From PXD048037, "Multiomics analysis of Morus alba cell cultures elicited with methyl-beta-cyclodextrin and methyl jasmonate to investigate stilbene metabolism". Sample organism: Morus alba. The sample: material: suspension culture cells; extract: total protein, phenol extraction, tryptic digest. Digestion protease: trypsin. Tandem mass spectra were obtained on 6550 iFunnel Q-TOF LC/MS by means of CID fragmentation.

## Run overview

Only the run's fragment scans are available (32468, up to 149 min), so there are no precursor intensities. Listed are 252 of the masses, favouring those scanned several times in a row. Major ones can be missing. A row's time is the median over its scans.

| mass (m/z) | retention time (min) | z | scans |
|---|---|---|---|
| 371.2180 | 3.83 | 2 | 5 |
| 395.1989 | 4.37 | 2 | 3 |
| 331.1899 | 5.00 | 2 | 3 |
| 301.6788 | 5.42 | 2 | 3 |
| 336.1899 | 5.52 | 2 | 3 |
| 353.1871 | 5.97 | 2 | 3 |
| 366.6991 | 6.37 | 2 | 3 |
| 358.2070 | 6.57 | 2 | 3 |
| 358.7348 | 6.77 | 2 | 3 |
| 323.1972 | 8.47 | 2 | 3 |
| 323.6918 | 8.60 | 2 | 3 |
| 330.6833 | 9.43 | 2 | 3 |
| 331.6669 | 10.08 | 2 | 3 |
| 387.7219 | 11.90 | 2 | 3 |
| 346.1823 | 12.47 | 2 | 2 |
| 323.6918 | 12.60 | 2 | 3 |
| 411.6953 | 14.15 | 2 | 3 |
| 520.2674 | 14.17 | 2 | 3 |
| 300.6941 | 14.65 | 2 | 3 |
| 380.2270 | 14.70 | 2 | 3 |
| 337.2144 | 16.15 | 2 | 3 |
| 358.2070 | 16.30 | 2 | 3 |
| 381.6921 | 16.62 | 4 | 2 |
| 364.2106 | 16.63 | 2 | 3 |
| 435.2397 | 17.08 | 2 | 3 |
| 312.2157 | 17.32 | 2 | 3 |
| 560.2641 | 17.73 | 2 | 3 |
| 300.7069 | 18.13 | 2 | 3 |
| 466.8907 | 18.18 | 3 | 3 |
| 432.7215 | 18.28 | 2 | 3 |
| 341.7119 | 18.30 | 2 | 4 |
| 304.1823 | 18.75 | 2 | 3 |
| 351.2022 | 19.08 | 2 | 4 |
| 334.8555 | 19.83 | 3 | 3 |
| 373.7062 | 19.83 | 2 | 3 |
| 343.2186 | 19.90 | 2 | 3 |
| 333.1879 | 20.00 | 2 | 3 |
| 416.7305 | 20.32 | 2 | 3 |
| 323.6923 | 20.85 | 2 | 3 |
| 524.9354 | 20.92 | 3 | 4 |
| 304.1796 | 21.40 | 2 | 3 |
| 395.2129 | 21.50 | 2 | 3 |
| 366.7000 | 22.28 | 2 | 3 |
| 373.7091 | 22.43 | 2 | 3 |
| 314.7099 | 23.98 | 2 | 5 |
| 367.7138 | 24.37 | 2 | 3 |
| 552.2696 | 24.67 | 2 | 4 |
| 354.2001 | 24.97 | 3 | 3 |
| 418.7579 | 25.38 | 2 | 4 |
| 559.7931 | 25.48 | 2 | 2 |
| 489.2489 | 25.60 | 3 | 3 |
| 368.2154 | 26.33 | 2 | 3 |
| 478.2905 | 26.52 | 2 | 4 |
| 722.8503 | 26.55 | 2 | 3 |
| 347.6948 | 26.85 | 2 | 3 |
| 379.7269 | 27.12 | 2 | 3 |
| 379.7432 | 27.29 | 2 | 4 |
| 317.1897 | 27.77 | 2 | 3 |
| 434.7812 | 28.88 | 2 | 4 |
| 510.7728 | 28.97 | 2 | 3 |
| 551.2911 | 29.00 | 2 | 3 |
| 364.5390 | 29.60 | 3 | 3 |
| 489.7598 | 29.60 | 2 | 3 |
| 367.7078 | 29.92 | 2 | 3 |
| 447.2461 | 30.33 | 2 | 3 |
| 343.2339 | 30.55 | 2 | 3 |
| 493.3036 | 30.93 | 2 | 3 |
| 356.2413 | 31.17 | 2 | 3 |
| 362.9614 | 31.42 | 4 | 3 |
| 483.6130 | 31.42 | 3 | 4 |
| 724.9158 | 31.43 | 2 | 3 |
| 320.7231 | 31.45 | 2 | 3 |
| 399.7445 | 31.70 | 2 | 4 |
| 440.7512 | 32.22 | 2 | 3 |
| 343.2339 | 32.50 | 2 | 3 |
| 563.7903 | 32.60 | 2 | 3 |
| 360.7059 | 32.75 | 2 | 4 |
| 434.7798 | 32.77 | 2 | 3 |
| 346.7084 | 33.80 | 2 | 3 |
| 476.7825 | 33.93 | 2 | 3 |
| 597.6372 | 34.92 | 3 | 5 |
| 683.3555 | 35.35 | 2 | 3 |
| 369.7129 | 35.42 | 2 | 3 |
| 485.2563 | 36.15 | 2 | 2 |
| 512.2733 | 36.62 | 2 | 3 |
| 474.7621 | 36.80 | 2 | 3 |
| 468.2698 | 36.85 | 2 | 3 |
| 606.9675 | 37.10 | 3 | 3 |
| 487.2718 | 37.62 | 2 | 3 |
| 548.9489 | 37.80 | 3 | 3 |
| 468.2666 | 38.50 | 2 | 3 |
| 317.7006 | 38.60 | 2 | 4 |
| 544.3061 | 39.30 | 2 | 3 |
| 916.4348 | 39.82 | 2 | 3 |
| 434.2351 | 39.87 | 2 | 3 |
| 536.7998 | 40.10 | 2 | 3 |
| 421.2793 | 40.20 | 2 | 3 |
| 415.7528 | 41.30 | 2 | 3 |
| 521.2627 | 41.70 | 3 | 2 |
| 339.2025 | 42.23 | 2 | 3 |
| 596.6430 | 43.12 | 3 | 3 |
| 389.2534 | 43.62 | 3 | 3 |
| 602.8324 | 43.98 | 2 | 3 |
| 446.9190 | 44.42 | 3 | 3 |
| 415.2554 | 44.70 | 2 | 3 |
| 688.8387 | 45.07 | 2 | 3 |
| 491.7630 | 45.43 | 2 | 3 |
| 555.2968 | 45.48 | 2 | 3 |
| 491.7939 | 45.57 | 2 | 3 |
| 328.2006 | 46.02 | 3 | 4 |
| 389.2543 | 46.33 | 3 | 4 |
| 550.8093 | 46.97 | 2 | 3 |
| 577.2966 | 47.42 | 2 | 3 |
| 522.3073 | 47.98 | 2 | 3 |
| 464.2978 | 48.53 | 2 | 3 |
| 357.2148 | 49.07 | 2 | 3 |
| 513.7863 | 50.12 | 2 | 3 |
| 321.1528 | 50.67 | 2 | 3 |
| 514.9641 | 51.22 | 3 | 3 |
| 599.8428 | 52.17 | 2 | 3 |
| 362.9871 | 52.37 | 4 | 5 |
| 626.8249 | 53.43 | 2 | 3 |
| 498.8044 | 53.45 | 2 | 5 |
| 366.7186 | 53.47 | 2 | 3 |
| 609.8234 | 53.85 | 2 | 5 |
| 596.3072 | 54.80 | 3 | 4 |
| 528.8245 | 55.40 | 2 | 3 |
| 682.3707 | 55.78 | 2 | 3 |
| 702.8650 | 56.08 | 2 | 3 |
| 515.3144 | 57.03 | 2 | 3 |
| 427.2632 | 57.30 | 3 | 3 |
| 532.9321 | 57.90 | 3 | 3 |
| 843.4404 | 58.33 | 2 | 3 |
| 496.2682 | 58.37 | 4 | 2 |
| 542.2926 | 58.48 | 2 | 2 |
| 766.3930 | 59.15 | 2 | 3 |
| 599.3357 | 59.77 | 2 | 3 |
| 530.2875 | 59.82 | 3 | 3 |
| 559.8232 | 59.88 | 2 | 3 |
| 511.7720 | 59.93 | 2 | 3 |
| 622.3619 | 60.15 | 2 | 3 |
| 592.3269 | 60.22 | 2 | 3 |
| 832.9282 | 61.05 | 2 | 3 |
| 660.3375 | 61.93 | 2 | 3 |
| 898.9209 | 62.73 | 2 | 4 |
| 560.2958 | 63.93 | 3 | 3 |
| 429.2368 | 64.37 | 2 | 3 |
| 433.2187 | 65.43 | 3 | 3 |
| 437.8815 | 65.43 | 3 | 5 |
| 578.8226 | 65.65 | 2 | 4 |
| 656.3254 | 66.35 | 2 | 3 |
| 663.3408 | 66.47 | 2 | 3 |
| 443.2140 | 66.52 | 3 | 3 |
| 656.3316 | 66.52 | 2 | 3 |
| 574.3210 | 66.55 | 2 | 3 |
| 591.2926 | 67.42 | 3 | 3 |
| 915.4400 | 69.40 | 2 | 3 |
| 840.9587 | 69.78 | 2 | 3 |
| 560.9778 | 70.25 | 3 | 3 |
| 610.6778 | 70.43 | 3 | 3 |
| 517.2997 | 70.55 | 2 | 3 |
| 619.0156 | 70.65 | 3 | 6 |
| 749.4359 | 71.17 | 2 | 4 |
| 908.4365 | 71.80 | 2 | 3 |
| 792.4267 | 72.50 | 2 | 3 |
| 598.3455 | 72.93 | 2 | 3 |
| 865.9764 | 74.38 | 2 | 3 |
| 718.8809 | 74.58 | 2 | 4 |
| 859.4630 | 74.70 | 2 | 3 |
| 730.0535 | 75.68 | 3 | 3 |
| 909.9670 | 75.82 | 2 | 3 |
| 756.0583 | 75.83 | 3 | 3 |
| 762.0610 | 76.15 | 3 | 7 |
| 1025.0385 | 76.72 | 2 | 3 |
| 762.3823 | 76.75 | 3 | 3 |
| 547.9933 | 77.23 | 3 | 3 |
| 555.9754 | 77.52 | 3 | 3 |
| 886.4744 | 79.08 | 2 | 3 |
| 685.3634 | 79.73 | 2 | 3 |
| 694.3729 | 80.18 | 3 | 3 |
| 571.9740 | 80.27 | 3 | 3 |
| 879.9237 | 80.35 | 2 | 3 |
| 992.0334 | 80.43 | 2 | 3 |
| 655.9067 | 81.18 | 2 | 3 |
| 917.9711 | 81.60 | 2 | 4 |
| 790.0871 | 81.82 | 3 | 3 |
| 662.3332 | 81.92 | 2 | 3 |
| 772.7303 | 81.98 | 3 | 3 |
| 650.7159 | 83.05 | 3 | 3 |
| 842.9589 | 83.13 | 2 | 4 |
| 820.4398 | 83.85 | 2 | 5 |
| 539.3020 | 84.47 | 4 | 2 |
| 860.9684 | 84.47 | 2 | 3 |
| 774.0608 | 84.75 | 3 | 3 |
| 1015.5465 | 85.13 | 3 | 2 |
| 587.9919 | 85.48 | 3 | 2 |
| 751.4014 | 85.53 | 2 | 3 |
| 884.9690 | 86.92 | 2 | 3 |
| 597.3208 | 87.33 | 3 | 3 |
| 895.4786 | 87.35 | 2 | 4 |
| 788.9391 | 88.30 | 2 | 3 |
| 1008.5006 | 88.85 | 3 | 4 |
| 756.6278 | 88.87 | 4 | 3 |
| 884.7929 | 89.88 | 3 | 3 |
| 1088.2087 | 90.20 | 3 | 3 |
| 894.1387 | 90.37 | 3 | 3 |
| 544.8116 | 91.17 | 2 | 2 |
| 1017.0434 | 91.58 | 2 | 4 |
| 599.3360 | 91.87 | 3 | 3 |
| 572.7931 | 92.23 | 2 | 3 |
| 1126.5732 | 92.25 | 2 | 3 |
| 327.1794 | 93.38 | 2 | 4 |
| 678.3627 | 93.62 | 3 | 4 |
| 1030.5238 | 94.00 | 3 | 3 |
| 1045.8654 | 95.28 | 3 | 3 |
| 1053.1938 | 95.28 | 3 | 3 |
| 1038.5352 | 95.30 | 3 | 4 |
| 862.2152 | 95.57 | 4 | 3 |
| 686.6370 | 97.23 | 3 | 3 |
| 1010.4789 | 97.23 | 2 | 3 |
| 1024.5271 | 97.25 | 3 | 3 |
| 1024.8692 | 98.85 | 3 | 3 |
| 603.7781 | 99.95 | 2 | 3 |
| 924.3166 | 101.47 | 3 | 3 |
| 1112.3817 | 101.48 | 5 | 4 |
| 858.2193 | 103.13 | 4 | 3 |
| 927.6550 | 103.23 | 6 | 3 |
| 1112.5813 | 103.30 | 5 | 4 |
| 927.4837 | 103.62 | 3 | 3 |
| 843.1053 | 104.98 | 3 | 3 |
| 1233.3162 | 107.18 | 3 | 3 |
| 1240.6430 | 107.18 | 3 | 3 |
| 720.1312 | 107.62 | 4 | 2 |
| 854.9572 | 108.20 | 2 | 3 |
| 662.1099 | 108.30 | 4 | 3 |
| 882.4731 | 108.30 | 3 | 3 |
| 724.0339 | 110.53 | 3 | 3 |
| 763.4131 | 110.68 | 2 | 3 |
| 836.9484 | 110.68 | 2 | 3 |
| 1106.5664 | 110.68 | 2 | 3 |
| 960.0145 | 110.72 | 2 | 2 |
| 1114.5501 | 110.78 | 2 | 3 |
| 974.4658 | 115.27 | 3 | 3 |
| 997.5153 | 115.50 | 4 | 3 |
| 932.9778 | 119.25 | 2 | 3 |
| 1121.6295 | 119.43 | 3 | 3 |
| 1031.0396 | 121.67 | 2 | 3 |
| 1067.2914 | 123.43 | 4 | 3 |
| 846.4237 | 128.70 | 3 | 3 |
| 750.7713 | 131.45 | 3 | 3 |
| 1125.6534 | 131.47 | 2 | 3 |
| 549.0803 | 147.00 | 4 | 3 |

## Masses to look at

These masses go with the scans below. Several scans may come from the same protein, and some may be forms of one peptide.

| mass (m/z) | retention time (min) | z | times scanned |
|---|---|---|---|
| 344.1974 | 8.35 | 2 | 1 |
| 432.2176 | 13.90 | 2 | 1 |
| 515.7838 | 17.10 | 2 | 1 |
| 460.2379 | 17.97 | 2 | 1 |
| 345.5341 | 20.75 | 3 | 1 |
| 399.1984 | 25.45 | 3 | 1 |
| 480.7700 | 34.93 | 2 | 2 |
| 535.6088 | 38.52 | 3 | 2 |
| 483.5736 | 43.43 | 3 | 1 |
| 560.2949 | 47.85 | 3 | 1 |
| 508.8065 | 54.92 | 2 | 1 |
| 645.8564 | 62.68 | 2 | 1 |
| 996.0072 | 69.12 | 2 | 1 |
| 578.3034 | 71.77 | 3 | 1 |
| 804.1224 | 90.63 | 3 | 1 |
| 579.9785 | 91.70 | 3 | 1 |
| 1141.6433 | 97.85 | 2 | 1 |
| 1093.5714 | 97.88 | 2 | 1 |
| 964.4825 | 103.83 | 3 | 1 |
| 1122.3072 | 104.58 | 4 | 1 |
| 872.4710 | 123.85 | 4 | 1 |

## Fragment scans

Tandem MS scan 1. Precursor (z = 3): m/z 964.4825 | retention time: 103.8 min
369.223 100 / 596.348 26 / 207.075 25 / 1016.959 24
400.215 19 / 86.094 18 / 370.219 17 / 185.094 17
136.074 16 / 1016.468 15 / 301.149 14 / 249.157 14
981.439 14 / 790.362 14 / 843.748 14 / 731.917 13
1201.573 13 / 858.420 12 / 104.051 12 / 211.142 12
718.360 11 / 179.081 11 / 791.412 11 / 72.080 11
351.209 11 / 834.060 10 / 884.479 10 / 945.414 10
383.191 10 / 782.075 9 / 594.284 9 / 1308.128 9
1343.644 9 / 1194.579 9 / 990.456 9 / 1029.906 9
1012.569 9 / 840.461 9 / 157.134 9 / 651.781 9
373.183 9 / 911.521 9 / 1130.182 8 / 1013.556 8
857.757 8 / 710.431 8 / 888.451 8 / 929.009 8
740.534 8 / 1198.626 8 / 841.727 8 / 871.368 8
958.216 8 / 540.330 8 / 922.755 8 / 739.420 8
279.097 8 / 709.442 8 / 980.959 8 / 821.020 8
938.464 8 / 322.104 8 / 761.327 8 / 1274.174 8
Fragment matches: 369.223: y3, 596.348: y6, 709.442: y7, 840.461: y8, 911.521: y9, 1012.569: y10, 1198.626: y12, 249.157: a2, 72.080: imm. V, 86.094: imm. L/I, 104.051: imm. M, 136.074: imm. Y
Possible peptides:
  YIPSNTFSYYDQVLDATAMLGAVPPR as its M+2 isotope, probability 0.80
  YIPSN[Deamidated]TFSYYDQVLDATAMLGAVPPR as its M+1 isotope, probability 0.05
The 1 Da shift has two readings: isotope or deamidation.

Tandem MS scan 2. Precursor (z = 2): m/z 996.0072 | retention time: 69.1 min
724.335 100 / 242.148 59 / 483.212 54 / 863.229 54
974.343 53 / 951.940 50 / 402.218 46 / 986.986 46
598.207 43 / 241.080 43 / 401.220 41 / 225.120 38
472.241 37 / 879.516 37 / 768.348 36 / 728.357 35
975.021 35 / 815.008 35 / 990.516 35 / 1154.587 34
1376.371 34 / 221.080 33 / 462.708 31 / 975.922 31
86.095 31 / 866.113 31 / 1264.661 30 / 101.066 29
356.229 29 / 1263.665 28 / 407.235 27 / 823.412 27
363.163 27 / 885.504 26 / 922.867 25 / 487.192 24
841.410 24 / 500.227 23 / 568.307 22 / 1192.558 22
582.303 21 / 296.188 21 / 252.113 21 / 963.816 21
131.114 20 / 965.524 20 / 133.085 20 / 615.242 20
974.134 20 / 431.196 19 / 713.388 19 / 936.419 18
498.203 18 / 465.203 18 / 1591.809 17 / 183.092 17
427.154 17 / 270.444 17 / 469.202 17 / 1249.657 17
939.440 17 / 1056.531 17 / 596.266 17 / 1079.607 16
Fragment matches: 401.220: y3, 724.335: y6, 823.412: y7, 1263.665: y11, 242.148: b2, 500.227: b4, 728.357: b6, 225.120: b2-17, 483.212: b4-17, 939.440: b8-17, 1249.657: b11-18, 472.241: a4, 986.986: precursor-18^2+, 86.095: imm. L/I, 1264.661: y11 13C
Possible peptides:
  LQEELDIDVLVHGEPER, probability 0.90

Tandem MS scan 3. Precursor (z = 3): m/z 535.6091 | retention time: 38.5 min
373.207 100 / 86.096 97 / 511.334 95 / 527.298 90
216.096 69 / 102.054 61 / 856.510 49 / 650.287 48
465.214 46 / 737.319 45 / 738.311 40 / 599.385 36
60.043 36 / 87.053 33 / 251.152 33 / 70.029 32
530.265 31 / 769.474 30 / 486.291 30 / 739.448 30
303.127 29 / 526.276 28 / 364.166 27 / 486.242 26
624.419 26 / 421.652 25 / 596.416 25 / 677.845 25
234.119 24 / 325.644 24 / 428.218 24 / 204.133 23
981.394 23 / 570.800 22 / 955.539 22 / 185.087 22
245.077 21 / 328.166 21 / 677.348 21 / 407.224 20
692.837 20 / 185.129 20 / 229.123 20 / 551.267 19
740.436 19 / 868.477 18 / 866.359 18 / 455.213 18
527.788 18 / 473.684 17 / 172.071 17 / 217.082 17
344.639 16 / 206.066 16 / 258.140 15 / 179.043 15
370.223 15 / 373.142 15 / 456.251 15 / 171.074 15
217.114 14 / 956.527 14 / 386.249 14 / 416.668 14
Fragment matches: 204.133: y2, 364.166: y3, 465.214: y4, 650.287: y6, 325.644: y6^2+, 737.319: y7, 866.359: y8, 981.394: y9, 511.334: b5, 624.419: b6, 739.448: b7, 370.223: b7^2+, 868.477: b8, 955.539: b9, 570.800: b11^2+, 526.276: b10-18^2+, 692.837: b13-17^2+, 596.416: a6, 60.043: imm. S, 86.096: imm. L/I, 87.053: imm. N, 102.054: imm. E
Possible peptides:
  RGILAIDESNATC[Carbamidomethyl]GK, probability 0.99

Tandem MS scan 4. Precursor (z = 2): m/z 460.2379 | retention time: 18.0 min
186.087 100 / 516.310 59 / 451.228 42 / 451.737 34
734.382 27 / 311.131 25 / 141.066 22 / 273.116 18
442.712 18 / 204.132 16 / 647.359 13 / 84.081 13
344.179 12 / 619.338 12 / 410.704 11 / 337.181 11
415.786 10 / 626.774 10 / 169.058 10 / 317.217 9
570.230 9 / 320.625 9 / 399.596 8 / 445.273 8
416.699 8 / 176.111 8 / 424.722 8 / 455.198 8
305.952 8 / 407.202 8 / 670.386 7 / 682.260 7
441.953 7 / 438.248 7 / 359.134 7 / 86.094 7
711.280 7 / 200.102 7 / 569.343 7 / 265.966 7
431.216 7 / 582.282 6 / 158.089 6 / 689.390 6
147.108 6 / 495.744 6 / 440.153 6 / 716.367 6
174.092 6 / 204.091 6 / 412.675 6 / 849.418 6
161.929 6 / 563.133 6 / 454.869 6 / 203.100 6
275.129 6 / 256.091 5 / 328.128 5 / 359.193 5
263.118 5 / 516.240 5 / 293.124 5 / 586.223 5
Fragment matches: 204.132: y2, 317.217: y3, 445.273: y4, 516.310: y5, 647.359: y6, 734.382: y7, 424.722: y8^2+, 186.087: b2, 273.116: b3, 716.367: y7-18, 169.058: b2-17, 256.091: b3-17, 586.223: b6-17, 158.089: a2, 451.228: precursor-18^2+, 200.102: AQ internal, 84.081: imm. K-17, 86.094: imm. L/I
Possible peptides:
  ANSMAQLGK, probability 0.99

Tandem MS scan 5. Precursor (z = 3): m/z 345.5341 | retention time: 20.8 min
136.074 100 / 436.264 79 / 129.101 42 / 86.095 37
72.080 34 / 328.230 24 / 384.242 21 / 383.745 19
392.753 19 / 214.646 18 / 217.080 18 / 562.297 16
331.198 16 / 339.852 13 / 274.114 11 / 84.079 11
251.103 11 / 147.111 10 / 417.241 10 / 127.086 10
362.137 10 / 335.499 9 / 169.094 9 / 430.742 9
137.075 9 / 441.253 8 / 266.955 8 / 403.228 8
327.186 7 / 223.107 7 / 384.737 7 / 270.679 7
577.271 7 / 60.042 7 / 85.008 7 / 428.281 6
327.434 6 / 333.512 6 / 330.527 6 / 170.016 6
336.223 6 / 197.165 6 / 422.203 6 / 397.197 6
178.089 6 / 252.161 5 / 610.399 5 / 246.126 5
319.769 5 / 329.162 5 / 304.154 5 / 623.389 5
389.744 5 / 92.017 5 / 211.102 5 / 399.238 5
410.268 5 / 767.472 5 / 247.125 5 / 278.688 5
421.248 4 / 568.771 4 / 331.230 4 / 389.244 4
Fragment matches: 147.111: y1, 331.230: y3, 428.281: y4, 214.646: y4^2+, 278.688: y5^2+, 328.230: y6^2+, 392.753: y7^2+, 436.264: y8^2+, 251.103: b2, 304.154: b5^2+, 129.101: y1-18, 767.472: y7-17, 383.745: y7-18^2+, 384.242: y7-17^2+, 362.137: b3-18, 223.107: a2, 339.852: precursor-17^3+, 217.080: SE internal, 72.080: imm. V, 84.079: imm. K-17, 86.095: imm. L/I, 136.074: imm. Y
Possible peptides:
  YSEVKPALK, probability 0.99

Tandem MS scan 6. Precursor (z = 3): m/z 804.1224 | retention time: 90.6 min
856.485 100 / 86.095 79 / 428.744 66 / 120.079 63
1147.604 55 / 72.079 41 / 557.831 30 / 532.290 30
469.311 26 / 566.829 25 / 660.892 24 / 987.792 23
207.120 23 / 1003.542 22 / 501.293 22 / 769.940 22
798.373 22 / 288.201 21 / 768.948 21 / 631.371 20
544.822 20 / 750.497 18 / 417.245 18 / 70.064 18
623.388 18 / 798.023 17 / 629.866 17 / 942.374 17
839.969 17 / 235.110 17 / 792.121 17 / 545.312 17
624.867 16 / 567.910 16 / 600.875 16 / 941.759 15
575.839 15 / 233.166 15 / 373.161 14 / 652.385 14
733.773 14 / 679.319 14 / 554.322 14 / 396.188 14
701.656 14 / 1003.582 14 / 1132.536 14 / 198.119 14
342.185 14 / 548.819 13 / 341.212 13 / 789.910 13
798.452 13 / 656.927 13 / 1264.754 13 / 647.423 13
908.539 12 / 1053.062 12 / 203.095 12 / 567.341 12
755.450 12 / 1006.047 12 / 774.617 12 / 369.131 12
Fragment matches: 288.201: y2, 417.245: y3, 631.371: y5, 856.485: y7, 428.744: y7^2+, 1003.542: y8, 1147.604: y10, 469.311: b4, 575.839: b11^2+, 660.892: b13^2+, 566.829: b11-18^2+, 652.385: b13-17^2+, 768.948: b15-18^2+, 798.452: precursor-17^3+, 70.064: imm. P, 86.095: imm. L/I, 120.079: imm. F
Possible peptides:
  KLNLPALPTTTIGSFPQTLELR, probability 0.90

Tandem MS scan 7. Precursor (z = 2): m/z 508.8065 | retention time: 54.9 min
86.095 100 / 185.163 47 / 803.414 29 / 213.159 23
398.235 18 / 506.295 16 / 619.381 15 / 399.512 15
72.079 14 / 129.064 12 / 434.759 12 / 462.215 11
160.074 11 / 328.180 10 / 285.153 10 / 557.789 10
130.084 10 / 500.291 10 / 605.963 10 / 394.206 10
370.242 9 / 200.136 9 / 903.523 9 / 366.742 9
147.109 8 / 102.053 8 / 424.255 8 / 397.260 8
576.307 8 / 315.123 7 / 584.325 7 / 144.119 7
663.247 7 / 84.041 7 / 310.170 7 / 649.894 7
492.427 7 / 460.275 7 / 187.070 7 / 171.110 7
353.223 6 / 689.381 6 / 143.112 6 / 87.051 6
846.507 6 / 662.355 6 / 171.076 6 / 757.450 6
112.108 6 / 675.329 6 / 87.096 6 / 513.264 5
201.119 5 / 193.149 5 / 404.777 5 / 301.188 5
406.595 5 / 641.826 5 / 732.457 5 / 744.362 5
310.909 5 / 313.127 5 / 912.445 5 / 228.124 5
Fragment matches: 147.109: y1, 310.170: y2, 506.295: y4, 619.381: y5, 732.457: y6, 366.742: y6^2+, 846.507: y7, 903.523: y8, 171.110: b2, 285.153: b3, 398.235: b4, 130.084: y1-17, 370.242: a4, 500.291: precursor-17^2+, 72.079: imm. V, 86.095: imm. L/I
Possible peptides:
  IGNILPVYK, probability 0.90

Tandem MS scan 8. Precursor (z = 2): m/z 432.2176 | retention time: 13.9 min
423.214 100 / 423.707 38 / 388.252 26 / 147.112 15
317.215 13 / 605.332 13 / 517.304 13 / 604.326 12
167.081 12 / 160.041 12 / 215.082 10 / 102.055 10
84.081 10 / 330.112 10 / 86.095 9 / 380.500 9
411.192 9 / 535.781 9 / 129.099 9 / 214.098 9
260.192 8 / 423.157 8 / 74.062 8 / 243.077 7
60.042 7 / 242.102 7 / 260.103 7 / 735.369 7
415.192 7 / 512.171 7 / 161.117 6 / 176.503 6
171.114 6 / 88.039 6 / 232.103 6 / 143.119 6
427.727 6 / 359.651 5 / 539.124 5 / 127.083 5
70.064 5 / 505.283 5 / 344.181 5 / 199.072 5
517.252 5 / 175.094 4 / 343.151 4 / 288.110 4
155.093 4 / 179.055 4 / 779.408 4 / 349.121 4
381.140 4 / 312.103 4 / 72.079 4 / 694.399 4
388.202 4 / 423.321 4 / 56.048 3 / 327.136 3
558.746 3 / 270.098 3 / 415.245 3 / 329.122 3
Fragment matches: 147.112: y1, 260.192: y2, 317.215: y3, 388.252: y4, 517.304: y5, 604.326: y6, 735.369: y7, 260.103: b2, 243.077: b2-17, 329.122: b3-18, 330.112: b3-17, 423.214: precursor-18^2+, 423.707: precursor-17^2+, 84.081: imm. K-17, 86.095: imm. L/I, 102.055: imm. E
Possible peptides:
  QMSEAGIK, probability 0.99

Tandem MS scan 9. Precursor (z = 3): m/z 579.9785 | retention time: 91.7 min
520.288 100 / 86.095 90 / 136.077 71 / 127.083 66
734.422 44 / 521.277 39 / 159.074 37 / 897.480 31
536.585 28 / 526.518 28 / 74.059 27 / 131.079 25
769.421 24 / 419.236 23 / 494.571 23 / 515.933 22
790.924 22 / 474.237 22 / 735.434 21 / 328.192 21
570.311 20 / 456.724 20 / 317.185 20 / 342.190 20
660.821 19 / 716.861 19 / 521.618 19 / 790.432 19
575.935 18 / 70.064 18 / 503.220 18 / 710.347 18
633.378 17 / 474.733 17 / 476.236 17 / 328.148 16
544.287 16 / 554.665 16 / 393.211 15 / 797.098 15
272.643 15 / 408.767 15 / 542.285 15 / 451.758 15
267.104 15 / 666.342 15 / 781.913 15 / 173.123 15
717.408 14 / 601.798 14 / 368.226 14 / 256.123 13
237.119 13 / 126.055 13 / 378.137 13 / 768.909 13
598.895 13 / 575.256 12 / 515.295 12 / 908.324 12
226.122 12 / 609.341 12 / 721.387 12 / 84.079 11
Fragment matches: 419.236: y3, 520.288: y4, 633.378: y5, 317.185: y5^2+, 734.422: y6, 897.480: y7, 570.311: y9^2+, 790.432: y13^2+, 159.074: b2, 256.123: b3, 717.408: y6-17, 781.913: y13-17^2+, 716.861: b13-18^2+, 131.079: a2, 328.148: PET internal, 70.064: imm. P, 74.059: imm. T, 86.095: imm. L/I, 136.077: imm. Y
Possible peptides:
  ASPETIAK[Carbamyl]YTLTMLR, probability 0.85

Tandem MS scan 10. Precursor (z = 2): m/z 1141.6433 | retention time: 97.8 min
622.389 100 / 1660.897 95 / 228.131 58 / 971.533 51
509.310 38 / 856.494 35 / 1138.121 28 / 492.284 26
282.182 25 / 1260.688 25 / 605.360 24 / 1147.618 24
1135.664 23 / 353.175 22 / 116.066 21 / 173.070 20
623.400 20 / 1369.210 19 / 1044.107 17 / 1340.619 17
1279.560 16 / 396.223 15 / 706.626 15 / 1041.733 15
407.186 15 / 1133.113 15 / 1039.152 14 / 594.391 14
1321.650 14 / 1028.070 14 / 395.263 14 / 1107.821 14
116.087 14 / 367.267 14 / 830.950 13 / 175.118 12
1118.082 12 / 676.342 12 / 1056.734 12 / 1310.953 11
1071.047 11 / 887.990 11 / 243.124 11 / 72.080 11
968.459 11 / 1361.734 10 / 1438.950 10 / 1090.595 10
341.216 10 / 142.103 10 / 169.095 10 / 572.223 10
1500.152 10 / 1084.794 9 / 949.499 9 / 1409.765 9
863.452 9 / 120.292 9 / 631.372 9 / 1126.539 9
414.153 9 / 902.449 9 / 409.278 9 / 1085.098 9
Against scan 6, the neutral mass is about 128.07 Da lighter. Shared peaks include that scan's y5, y7 and y10.
Fragment matches: 175.118: y1, 631.372: y5, 856.494: y7, 1090.595: y9, 1147.618: y10, 1260.688: y11, 1361.734: y12, 1660.897: y15, 830.950: y15^2+, 971.533: y18^2+, 1028.070: y19^2+, 1085.098: y20^2+, 228.131: b2, 341.216: b3, 509.310: b5, 622.389: b6, 1135.664: b11, 492.284: b5-17, 605.360: b6-17, 1409.765: b14-17, 594.391: a6, 1133.113: precursor-17^2+, 169.095: PA internal, 282.182: LPA internal, 395.263: LPAL internal, 396.223: NLPA internal
Possible peptides:
  LNLPALPTTTIGSFPQTLELR, probability 0.99

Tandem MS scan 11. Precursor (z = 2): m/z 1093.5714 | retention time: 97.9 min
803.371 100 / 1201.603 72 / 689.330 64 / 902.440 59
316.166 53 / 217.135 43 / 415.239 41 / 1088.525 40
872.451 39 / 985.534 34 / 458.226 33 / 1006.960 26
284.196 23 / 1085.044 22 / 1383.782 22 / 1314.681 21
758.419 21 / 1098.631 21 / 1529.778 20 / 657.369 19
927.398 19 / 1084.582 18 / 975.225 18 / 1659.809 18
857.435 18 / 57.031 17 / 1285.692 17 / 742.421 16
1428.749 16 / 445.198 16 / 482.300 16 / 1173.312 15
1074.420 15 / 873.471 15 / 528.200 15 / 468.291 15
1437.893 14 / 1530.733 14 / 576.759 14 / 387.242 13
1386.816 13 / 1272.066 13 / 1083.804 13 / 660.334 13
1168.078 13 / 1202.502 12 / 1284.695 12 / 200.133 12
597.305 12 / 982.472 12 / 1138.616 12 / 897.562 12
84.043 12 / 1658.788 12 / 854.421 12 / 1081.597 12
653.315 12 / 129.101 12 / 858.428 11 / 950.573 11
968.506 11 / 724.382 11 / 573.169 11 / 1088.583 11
Fragment matches: 689.330: y6, 803.371: y7, 902.440: y8, 1088.525: y9, 1201.603: y10, 1314.681: y11, 1428.749: y12, 1529.778: y13, 1658.788: y14, 316.166: b3, 415.239: b4, 657.369: b6, 758.419: b7, 872.451: b8, 985.534: b9, 1098.631: b10, 1284.695: b11, 1383.782: b12, 129.101: y1-18, 968.506: b9-17, 1081.597: b10-17, 217.135: a2, 387.242: a4, 1084.582: precursor-18^2+, 1085.044: precursor-17^2+, 284.196: LAV internal, 458.226: LETN internal, 84.043: imm. E-18, 1285.692: b11 13C
Possible peptides:
  MLAVLETNILWVNPN[Deamidated]C[Carbamidomethyl]GLK, probability 0.90

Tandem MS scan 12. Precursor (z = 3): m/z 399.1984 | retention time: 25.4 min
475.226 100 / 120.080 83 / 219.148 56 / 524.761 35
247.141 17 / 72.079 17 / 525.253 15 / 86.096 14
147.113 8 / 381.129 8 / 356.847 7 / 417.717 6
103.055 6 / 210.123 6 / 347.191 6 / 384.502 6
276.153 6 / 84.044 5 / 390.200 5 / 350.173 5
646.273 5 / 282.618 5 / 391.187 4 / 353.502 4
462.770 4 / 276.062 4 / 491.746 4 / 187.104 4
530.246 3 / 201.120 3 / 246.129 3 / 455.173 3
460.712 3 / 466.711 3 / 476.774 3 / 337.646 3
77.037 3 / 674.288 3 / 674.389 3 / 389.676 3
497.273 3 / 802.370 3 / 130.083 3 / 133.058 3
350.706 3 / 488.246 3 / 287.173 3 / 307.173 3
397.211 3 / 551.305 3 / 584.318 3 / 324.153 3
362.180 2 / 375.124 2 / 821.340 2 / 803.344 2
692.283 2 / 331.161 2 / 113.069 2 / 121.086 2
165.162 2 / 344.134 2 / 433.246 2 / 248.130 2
Fragment matches: 147.113: y1, 276.153: y2, 674.389: y5, 417.717: y6^2+, 475.226: y7^2+, 524.761: y8^2+, 350.173: y8^3+, 247.141: b2, 460.712: b7^2+, 466.711: y7-17^2+, 219.148: a2, 72.079: imm. V, 84.044: imm. E-18, 86.096: imm. L/I, 120.080: imm. F
Possible peptides:
  FVDC[Carbamidomethyl]LREEK, probability 0.98

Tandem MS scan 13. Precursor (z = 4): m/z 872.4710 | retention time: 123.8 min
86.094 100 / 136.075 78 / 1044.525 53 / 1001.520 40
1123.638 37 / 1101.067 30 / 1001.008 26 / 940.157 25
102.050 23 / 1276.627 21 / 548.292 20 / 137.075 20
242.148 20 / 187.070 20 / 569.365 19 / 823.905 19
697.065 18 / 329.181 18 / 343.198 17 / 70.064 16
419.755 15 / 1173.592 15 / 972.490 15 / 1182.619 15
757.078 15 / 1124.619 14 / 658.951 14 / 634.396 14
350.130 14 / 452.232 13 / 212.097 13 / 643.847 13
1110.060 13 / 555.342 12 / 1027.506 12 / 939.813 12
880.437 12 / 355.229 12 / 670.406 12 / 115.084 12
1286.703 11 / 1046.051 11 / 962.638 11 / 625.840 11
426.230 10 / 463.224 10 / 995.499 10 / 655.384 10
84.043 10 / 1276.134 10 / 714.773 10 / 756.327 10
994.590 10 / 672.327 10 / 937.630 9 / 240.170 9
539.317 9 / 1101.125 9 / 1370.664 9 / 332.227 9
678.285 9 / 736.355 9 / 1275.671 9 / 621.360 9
Fragment matches: 332.227: y3, 1027.506: y9, 1370.664: y12, 823.905: y14^2+, 880.437: y15^2+, 972.490: y17^2+, 1001.008: y18^2+, 1044.525: y19^2+, 1101.067: y20^2+, 1182.619: y21^2+, 939.813: y26^3+, 242.148: b2, 355.229: b3, 569.365: b5, 670.406: b6, 994.590: b10, 1123.638: b11, 1286.703: b12, 1173.592: y21-18^2+, 187.070: GE internal, 329.181: ISGA internal, 350.130: GEY internal, 70.064: imm. P, 84.043: imm. E-18, 86.094: imm. L/I, 136.075: imm. Y
Possible peptides:
  QLLLTTPGLGEYISGAILFEETLYQSTTDGKK, probability 0.90

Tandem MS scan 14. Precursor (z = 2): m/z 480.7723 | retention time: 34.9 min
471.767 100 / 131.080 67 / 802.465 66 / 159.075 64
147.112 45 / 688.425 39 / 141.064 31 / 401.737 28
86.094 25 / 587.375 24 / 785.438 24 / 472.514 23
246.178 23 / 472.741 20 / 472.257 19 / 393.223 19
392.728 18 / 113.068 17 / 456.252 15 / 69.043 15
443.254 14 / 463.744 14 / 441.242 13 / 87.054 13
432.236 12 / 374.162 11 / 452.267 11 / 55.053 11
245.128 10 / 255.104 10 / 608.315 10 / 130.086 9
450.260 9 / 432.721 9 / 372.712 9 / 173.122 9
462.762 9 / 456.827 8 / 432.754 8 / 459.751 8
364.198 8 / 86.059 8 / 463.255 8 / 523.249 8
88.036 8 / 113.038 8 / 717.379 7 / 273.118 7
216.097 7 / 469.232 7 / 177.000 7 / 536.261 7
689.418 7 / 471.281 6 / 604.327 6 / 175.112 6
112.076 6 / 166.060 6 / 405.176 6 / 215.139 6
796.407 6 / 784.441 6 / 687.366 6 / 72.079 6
Fragment matches: 147.112: y1, 246.178: y2, 587.375: y5, 688.425: y6, 802.465: y7, 401.737: y7^2+, 452.267: y8^2+, 159.075: b2, 273.118: b3, 374.162: b4, 130.086: y1-17, 785.438: y7-17, 392.728: y7-18^2+, 393.223: y7-17^2+, 443.254: y8-18^2+, 141.064: b2-18, 255.104: b3-18, 469.232: b5-18, 796.407: b8-18, 131.080: a2, 245.128: a3, 471.767: precursor-18^2+, 472.257: precursor-17^2+, 215.139: TI internal, 216.097: TN internal, 72.079: imm. V, 86.094: imm. L/I, 87.054: imm. N
Possible peptides:
  GTNTIDLVK, probability 0.99

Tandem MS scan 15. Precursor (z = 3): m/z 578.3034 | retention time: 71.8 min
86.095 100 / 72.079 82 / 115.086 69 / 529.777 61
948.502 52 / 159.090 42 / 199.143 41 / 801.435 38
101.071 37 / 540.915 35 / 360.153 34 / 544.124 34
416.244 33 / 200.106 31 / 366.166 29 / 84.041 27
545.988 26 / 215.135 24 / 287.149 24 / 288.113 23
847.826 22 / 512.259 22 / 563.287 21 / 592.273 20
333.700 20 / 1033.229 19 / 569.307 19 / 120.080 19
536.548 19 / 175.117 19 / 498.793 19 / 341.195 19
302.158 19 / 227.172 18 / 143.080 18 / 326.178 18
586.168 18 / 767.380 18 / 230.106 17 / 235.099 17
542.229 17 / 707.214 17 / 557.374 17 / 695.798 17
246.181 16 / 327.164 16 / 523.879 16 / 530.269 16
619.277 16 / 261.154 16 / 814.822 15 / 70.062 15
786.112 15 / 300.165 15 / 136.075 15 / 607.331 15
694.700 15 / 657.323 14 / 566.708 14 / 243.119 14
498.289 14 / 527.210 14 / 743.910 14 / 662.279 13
Fragment matches: 246.181: y2, 557.374: y5, 801.435: y7, 948.502: y8, 143.080: b2, 200.106: b3, 657.323: b7, 529.777: y9-18^2+, 530.269: y9-17^2+, 767.380: b8-18, 115.086: a2, 72.079: imm. V, 86.095: imm. L/I, 101.071: imm. Q, 120.080: imm. F, 159.090: imm. W
Possible peptides:
  AAGATWVQFDEPTLVK, probability 0.90

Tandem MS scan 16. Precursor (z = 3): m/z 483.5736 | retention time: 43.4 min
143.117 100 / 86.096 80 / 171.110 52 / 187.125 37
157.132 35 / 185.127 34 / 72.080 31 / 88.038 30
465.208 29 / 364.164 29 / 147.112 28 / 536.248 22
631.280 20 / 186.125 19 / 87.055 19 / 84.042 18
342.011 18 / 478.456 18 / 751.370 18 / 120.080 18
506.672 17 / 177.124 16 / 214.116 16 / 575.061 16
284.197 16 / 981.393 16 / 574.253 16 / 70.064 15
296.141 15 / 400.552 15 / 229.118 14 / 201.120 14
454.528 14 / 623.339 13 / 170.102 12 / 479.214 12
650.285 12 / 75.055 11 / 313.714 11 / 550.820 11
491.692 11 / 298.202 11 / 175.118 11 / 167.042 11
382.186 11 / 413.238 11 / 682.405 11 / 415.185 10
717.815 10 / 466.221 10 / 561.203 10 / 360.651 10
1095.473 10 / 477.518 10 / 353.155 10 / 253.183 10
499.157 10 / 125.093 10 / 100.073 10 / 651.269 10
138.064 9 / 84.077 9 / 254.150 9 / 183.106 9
Against scan 3, this peptide measures about 156.11 Da lighter. Recurring here: that scan's y3, y4, y6 and y9.
Fragment matches: 147.112: y1, 364.164: y3, 465.208: y4, 536.248: y5, 650.285: y6, 981.393: y9, 171.110: b2, 284.197: b3, 186.125: y2-18, 360.651: y7-17^2+, 574.253: y11-18^2+, 631.280: y12-17^2+, 143.117: a2, 413.238: LAID internal, 86.096: imm. L/I, 87.055: imm. N, 88.038: imm. D
Possible peptides:
  GILAIDESNATC[Carbamidomethyl]GK, probability 0.99

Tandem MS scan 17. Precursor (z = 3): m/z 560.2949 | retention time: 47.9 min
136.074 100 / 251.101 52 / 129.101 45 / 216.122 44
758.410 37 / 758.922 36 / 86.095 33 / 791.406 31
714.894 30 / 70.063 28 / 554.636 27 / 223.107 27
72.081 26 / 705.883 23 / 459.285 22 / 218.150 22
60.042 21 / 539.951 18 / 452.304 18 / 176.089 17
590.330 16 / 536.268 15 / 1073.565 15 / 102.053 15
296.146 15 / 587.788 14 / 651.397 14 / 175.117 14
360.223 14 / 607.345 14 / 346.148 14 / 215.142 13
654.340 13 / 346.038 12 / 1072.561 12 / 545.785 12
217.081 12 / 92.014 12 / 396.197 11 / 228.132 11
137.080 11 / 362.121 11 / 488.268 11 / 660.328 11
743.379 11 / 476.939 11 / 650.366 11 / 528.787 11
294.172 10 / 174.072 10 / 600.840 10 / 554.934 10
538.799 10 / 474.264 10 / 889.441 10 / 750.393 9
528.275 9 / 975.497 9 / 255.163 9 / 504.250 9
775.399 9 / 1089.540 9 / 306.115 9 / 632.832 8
Fragment matches: 218.150: y2, 360.223: y4, 459.285: y5, 590.330: y6, 791.406: y8, 1072.561: y11, 600.840: y12^2+, 650.366: y13^2+, 714.894: y14^2+, 758.410: y15^2+, 251.101: b2, 775.399: b7, 975.497: b9, 488.268: b9^2+, 1089.540: b10, 660.328: b12^2+, 129.101: y1-18, 528.275: y11-17^2+, 705.883: y14-18^2+, 536.268: b10-18^2+, 223.107: a2, 217.081: SE internal, 70.063: imm. P, 72.081: imm. V, 86.095: imm. L/I, 102.053: imm. E, 136.074: imm. Y, 137.080: imm. Y 13C, 1073.565: y11 13C
Possible peptides:
  YSEVKPALSNMVAAAK, probability 0.90

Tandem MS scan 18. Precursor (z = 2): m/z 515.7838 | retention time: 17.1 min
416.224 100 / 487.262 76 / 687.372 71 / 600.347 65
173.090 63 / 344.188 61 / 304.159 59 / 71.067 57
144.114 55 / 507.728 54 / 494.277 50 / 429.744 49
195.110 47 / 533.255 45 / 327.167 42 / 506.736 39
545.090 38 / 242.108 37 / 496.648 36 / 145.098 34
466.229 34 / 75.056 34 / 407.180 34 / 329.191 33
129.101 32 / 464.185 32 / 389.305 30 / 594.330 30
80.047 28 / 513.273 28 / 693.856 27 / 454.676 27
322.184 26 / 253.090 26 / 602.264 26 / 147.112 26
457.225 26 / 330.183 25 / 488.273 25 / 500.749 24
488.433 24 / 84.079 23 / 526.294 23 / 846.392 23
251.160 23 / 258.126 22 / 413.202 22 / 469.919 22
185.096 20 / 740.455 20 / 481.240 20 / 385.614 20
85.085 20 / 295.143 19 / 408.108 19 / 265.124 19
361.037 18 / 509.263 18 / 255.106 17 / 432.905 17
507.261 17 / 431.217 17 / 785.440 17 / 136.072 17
Fragment matches: 329.191: y3, 416.224: y4, 487.262: y5, 600.347: y6, 687.372: y7, 429.744: y8^2+, 173.090: b2, 344.188: b3, 431.217: b4, 327.167: b3-17, 526.294: b5-18, 145.098: a2, 507.261: precursor-17^2+
Possible peptides:
  TAK[Carbamyl]SIASPGR, probability 0.90

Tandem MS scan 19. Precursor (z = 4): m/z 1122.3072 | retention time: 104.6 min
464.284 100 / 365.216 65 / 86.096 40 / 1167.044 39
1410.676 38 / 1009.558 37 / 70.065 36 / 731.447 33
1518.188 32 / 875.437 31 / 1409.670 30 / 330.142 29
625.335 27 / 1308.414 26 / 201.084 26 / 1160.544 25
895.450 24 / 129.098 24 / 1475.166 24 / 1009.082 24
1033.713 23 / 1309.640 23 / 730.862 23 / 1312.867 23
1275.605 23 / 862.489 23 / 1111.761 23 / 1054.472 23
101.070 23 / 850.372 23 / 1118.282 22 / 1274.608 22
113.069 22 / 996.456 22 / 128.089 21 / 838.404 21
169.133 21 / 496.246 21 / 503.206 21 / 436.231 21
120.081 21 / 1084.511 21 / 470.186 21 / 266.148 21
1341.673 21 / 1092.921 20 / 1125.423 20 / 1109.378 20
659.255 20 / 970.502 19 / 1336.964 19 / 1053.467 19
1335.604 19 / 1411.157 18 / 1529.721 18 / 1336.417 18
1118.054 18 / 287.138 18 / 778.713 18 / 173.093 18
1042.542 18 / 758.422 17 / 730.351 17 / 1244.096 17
Fragment matches: 496.246: y4, 730.351: y6, 730.862: y12^2+, 838.404: y14^2+, 996.456: y17^2+, 1053.467: y18^2+, 1167.044: y20^2+, 1309.640: y23^2+, 1409.670: y25^2+, 365.216: b4, 464.284: b5, 731.447: b8, 862.489: b9, 1009.558: b10, 1529.721: y13-18, 169.133: a2, 266.148: PPA internal, 330.142: NQS internal, 70.065: imm. P, 86.096: imm. L/I, 101.070: imm. Q, 120.081: imm. F
Possible peptides:
  VPPAVPGIMFLSGGQSEAEATLNLNAMNQSPNPWHVSFSYAR as its M+1 isotope, probability 0.90

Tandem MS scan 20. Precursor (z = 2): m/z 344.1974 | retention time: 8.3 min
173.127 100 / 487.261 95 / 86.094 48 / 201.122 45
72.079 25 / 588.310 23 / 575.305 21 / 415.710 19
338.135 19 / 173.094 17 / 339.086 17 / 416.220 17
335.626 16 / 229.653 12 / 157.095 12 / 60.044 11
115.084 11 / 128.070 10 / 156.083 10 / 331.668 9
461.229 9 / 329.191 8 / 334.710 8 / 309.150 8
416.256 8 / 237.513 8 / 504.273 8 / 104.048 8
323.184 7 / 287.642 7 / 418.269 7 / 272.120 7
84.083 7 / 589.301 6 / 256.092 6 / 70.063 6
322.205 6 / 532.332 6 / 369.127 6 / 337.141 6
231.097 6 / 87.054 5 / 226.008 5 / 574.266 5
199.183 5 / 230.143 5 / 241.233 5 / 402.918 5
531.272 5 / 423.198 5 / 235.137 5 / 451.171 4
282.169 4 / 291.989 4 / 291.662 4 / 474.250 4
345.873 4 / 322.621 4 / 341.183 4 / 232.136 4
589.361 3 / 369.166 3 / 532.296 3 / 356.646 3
Against scan 18, the neutral mass is about 343.17 Da lighter. Recurring here: scan 18's y3, y4 and y5.
Fragment matches: 232.136: y2, 329.191: y3, 416.220: y4, 487.261: y5, 201.122: b2, 341.183: b4-18, 60.044: a1, 173.127: a2, 70.063: imm. P, 86.094: imm. L/I
Possible peptides:
  SIASPGR, probability 0.80

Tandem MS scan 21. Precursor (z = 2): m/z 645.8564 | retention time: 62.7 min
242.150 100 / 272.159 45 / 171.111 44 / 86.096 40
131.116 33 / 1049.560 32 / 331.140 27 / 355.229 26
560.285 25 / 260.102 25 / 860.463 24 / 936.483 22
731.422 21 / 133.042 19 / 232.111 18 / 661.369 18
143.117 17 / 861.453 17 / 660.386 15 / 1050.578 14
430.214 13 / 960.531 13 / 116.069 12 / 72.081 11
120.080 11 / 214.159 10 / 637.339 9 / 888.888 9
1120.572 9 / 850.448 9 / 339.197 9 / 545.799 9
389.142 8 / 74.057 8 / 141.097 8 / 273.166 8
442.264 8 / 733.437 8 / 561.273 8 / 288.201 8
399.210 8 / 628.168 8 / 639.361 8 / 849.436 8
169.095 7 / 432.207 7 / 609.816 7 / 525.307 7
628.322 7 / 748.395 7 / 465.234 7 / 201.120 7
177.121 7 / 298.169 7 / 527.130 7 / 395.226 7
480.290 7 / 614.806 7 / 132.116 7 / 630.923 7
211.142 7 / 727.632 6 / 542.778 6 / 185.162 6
Fragment matches: 661.369: y5, 748.395: y6, 849.436: y7, 936.483: y8, 1049.560: y9, 242.150: b2, 355.229: b3, 442.264: b4, 525.307: b5-18, 637.339: precursor-17^2+, 86.096: imm. L/I, 120.080: imm. F
Possible peptides:
  LQLSTSPFLER, probability 0.80
Apparently also in the isolation window: AVC[Carbamidomethyl]VEAGMLALR (2+), giving 171.111: b2, 288.201: y2, 331.140: b3, 430.214: b4, 660.386: y6, 731.422: y7, 860.463: y8

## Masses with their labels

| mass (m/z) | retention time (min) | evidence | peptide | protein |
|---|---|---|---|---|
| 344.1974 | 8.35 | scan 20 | SIASPGR (uncertain) | Fructose-bisphosphate aldolase (W9R2N5), if the peptide is right |
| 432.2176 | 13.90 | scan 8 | QMSEAGIK | 5-methyltetrahydropteroyltriglutamate--homocysteine S-methyltransferase (W9R640) |
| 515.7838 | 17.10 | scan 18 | TAK[Carbamyl]SIASPGR | Fructose-bisphosphate aldolase (W9R2N5) |
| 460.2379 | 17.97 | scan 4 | ANSMAQLGK | Fructose-bisphosphate aldolase (W9R2N5) |
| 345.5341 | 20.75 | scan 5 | YSEVKPALK | a variant or close relative of 5-methyltetrahydropteroyltriglutamate--homocysteine S-methyltransferase (W9R640) |
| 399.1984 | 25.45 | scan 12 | FVDC[Carbamidomethyl]LREEK | Fructose-bisphosphate aldolase (W9R2N5) |
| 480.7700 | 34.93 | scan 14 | GTNTIDLVK | a variant or close relative of 5-methyltetrahydropteroyltriglutamate--homocysteine S-methyltransferase (W9R640) |
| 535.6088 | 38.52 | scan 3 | RGILAIDESNATC[Carbamidomethyl]GK | Fructose-bisphosphate aldolase (W9R2N5) |
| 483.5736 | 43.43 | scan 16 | GILAIDESNATC[Carbamidomethyl]GK | Fructose-bisphosphate aldolase (W9R2N5) |
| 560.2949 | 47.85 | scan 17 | YSEVKPALSNMVAAAK | 5-methyltetrahydropteroyltriglutamate--homocysteine S-methyltransferase (W9R640) |
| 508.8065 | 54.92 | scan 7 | IGNILPVYK | a variant or close relative of 5-methyltetrahydropteroyltriglutamate--homocysteine S-methyltransferase (W9R640) |
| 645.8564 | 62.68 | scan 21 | LQLSTSPFLER (uncertain) | Eukaryotic translation initiation factor 3 subunit H (W9RWA9), if the peptide is right |
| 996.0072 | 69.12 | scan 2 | LQEELDIDVLVHGEPER | 5-methyltetrahydropteroyltriglutamate--homocysteine S-methyltransferase (W9R640) |
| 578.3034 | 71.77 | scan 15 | AAGATWVQFDEPTLVK | 5-methyltetrahydropteroyltriglutamate--homocysteine S-methyltransferase (W9R640) |
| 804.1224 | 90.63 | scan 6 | KLNLPALPTTTIGSFPQTLELR | 5-methyltetrahydropteroyltriglutamate--homocysteine S-methyltransferase (W9R640) |
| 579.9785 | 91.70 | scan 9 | ASPETIAK[Carbamyl]YTLTMLR | Fructose-bisphosphate aldolase (W9R2N5) |
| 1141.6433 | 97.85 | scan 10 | LNLPALPTTTIGSFPQTLELR | 5-methyltetrahydropteroyltriglutamate--homocysteine S-methyltransferase (W9R640) |
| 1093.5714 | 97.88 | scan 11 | MLAVLETNILWVNPN[Deamidated]C[Carbamidomethyl]GLK | a variant or close relative of 5-methyltetrahydropteroyltriglutamate--homocysteine S-methyltransferase (W9R640) |
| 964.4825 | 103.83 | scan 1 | YIPSNTFSYYDQVLDATAMLGAVPPR as its M+2 isotope (uncertain) | a variant or close relative of 5-methyltetrahydropteroyltriglutamate--homocysteine S-methyltransferase (W9R640) |
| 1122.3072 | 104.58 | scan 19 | VPPAVPGIMFLSGGQSEAEATLNLNAMNQSPNPWHVSFSYAR as its M+1 isotope | - |
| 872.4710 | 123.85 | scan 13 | QLLLTTPGLGEYISGAILFEETLYQSTTDGKK | Fructose-bisphosphate aldolase (W9R2N5) |

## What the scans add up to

- Scans 1, 2, 5, 6, 7, 8, 10, 11, 14, 15 and 17: 11 peptides of 5-methyltetrahydropteroyltriglutamate--homocysteine S-methyltransferase (L484_009365, W9R640, Morus notabilis) or of its close relatives.
- Scans 3, 4, 9, 12, 13, 16 and 18: 7 peptides of Fructose-bisphosphate aldolase (L484_025843, W9R2N5, Morus notabilis). These scans cover residues 50-73, 92-132, 273-287 and 361-369 of its 390 residues. Scan 20 may belong here too.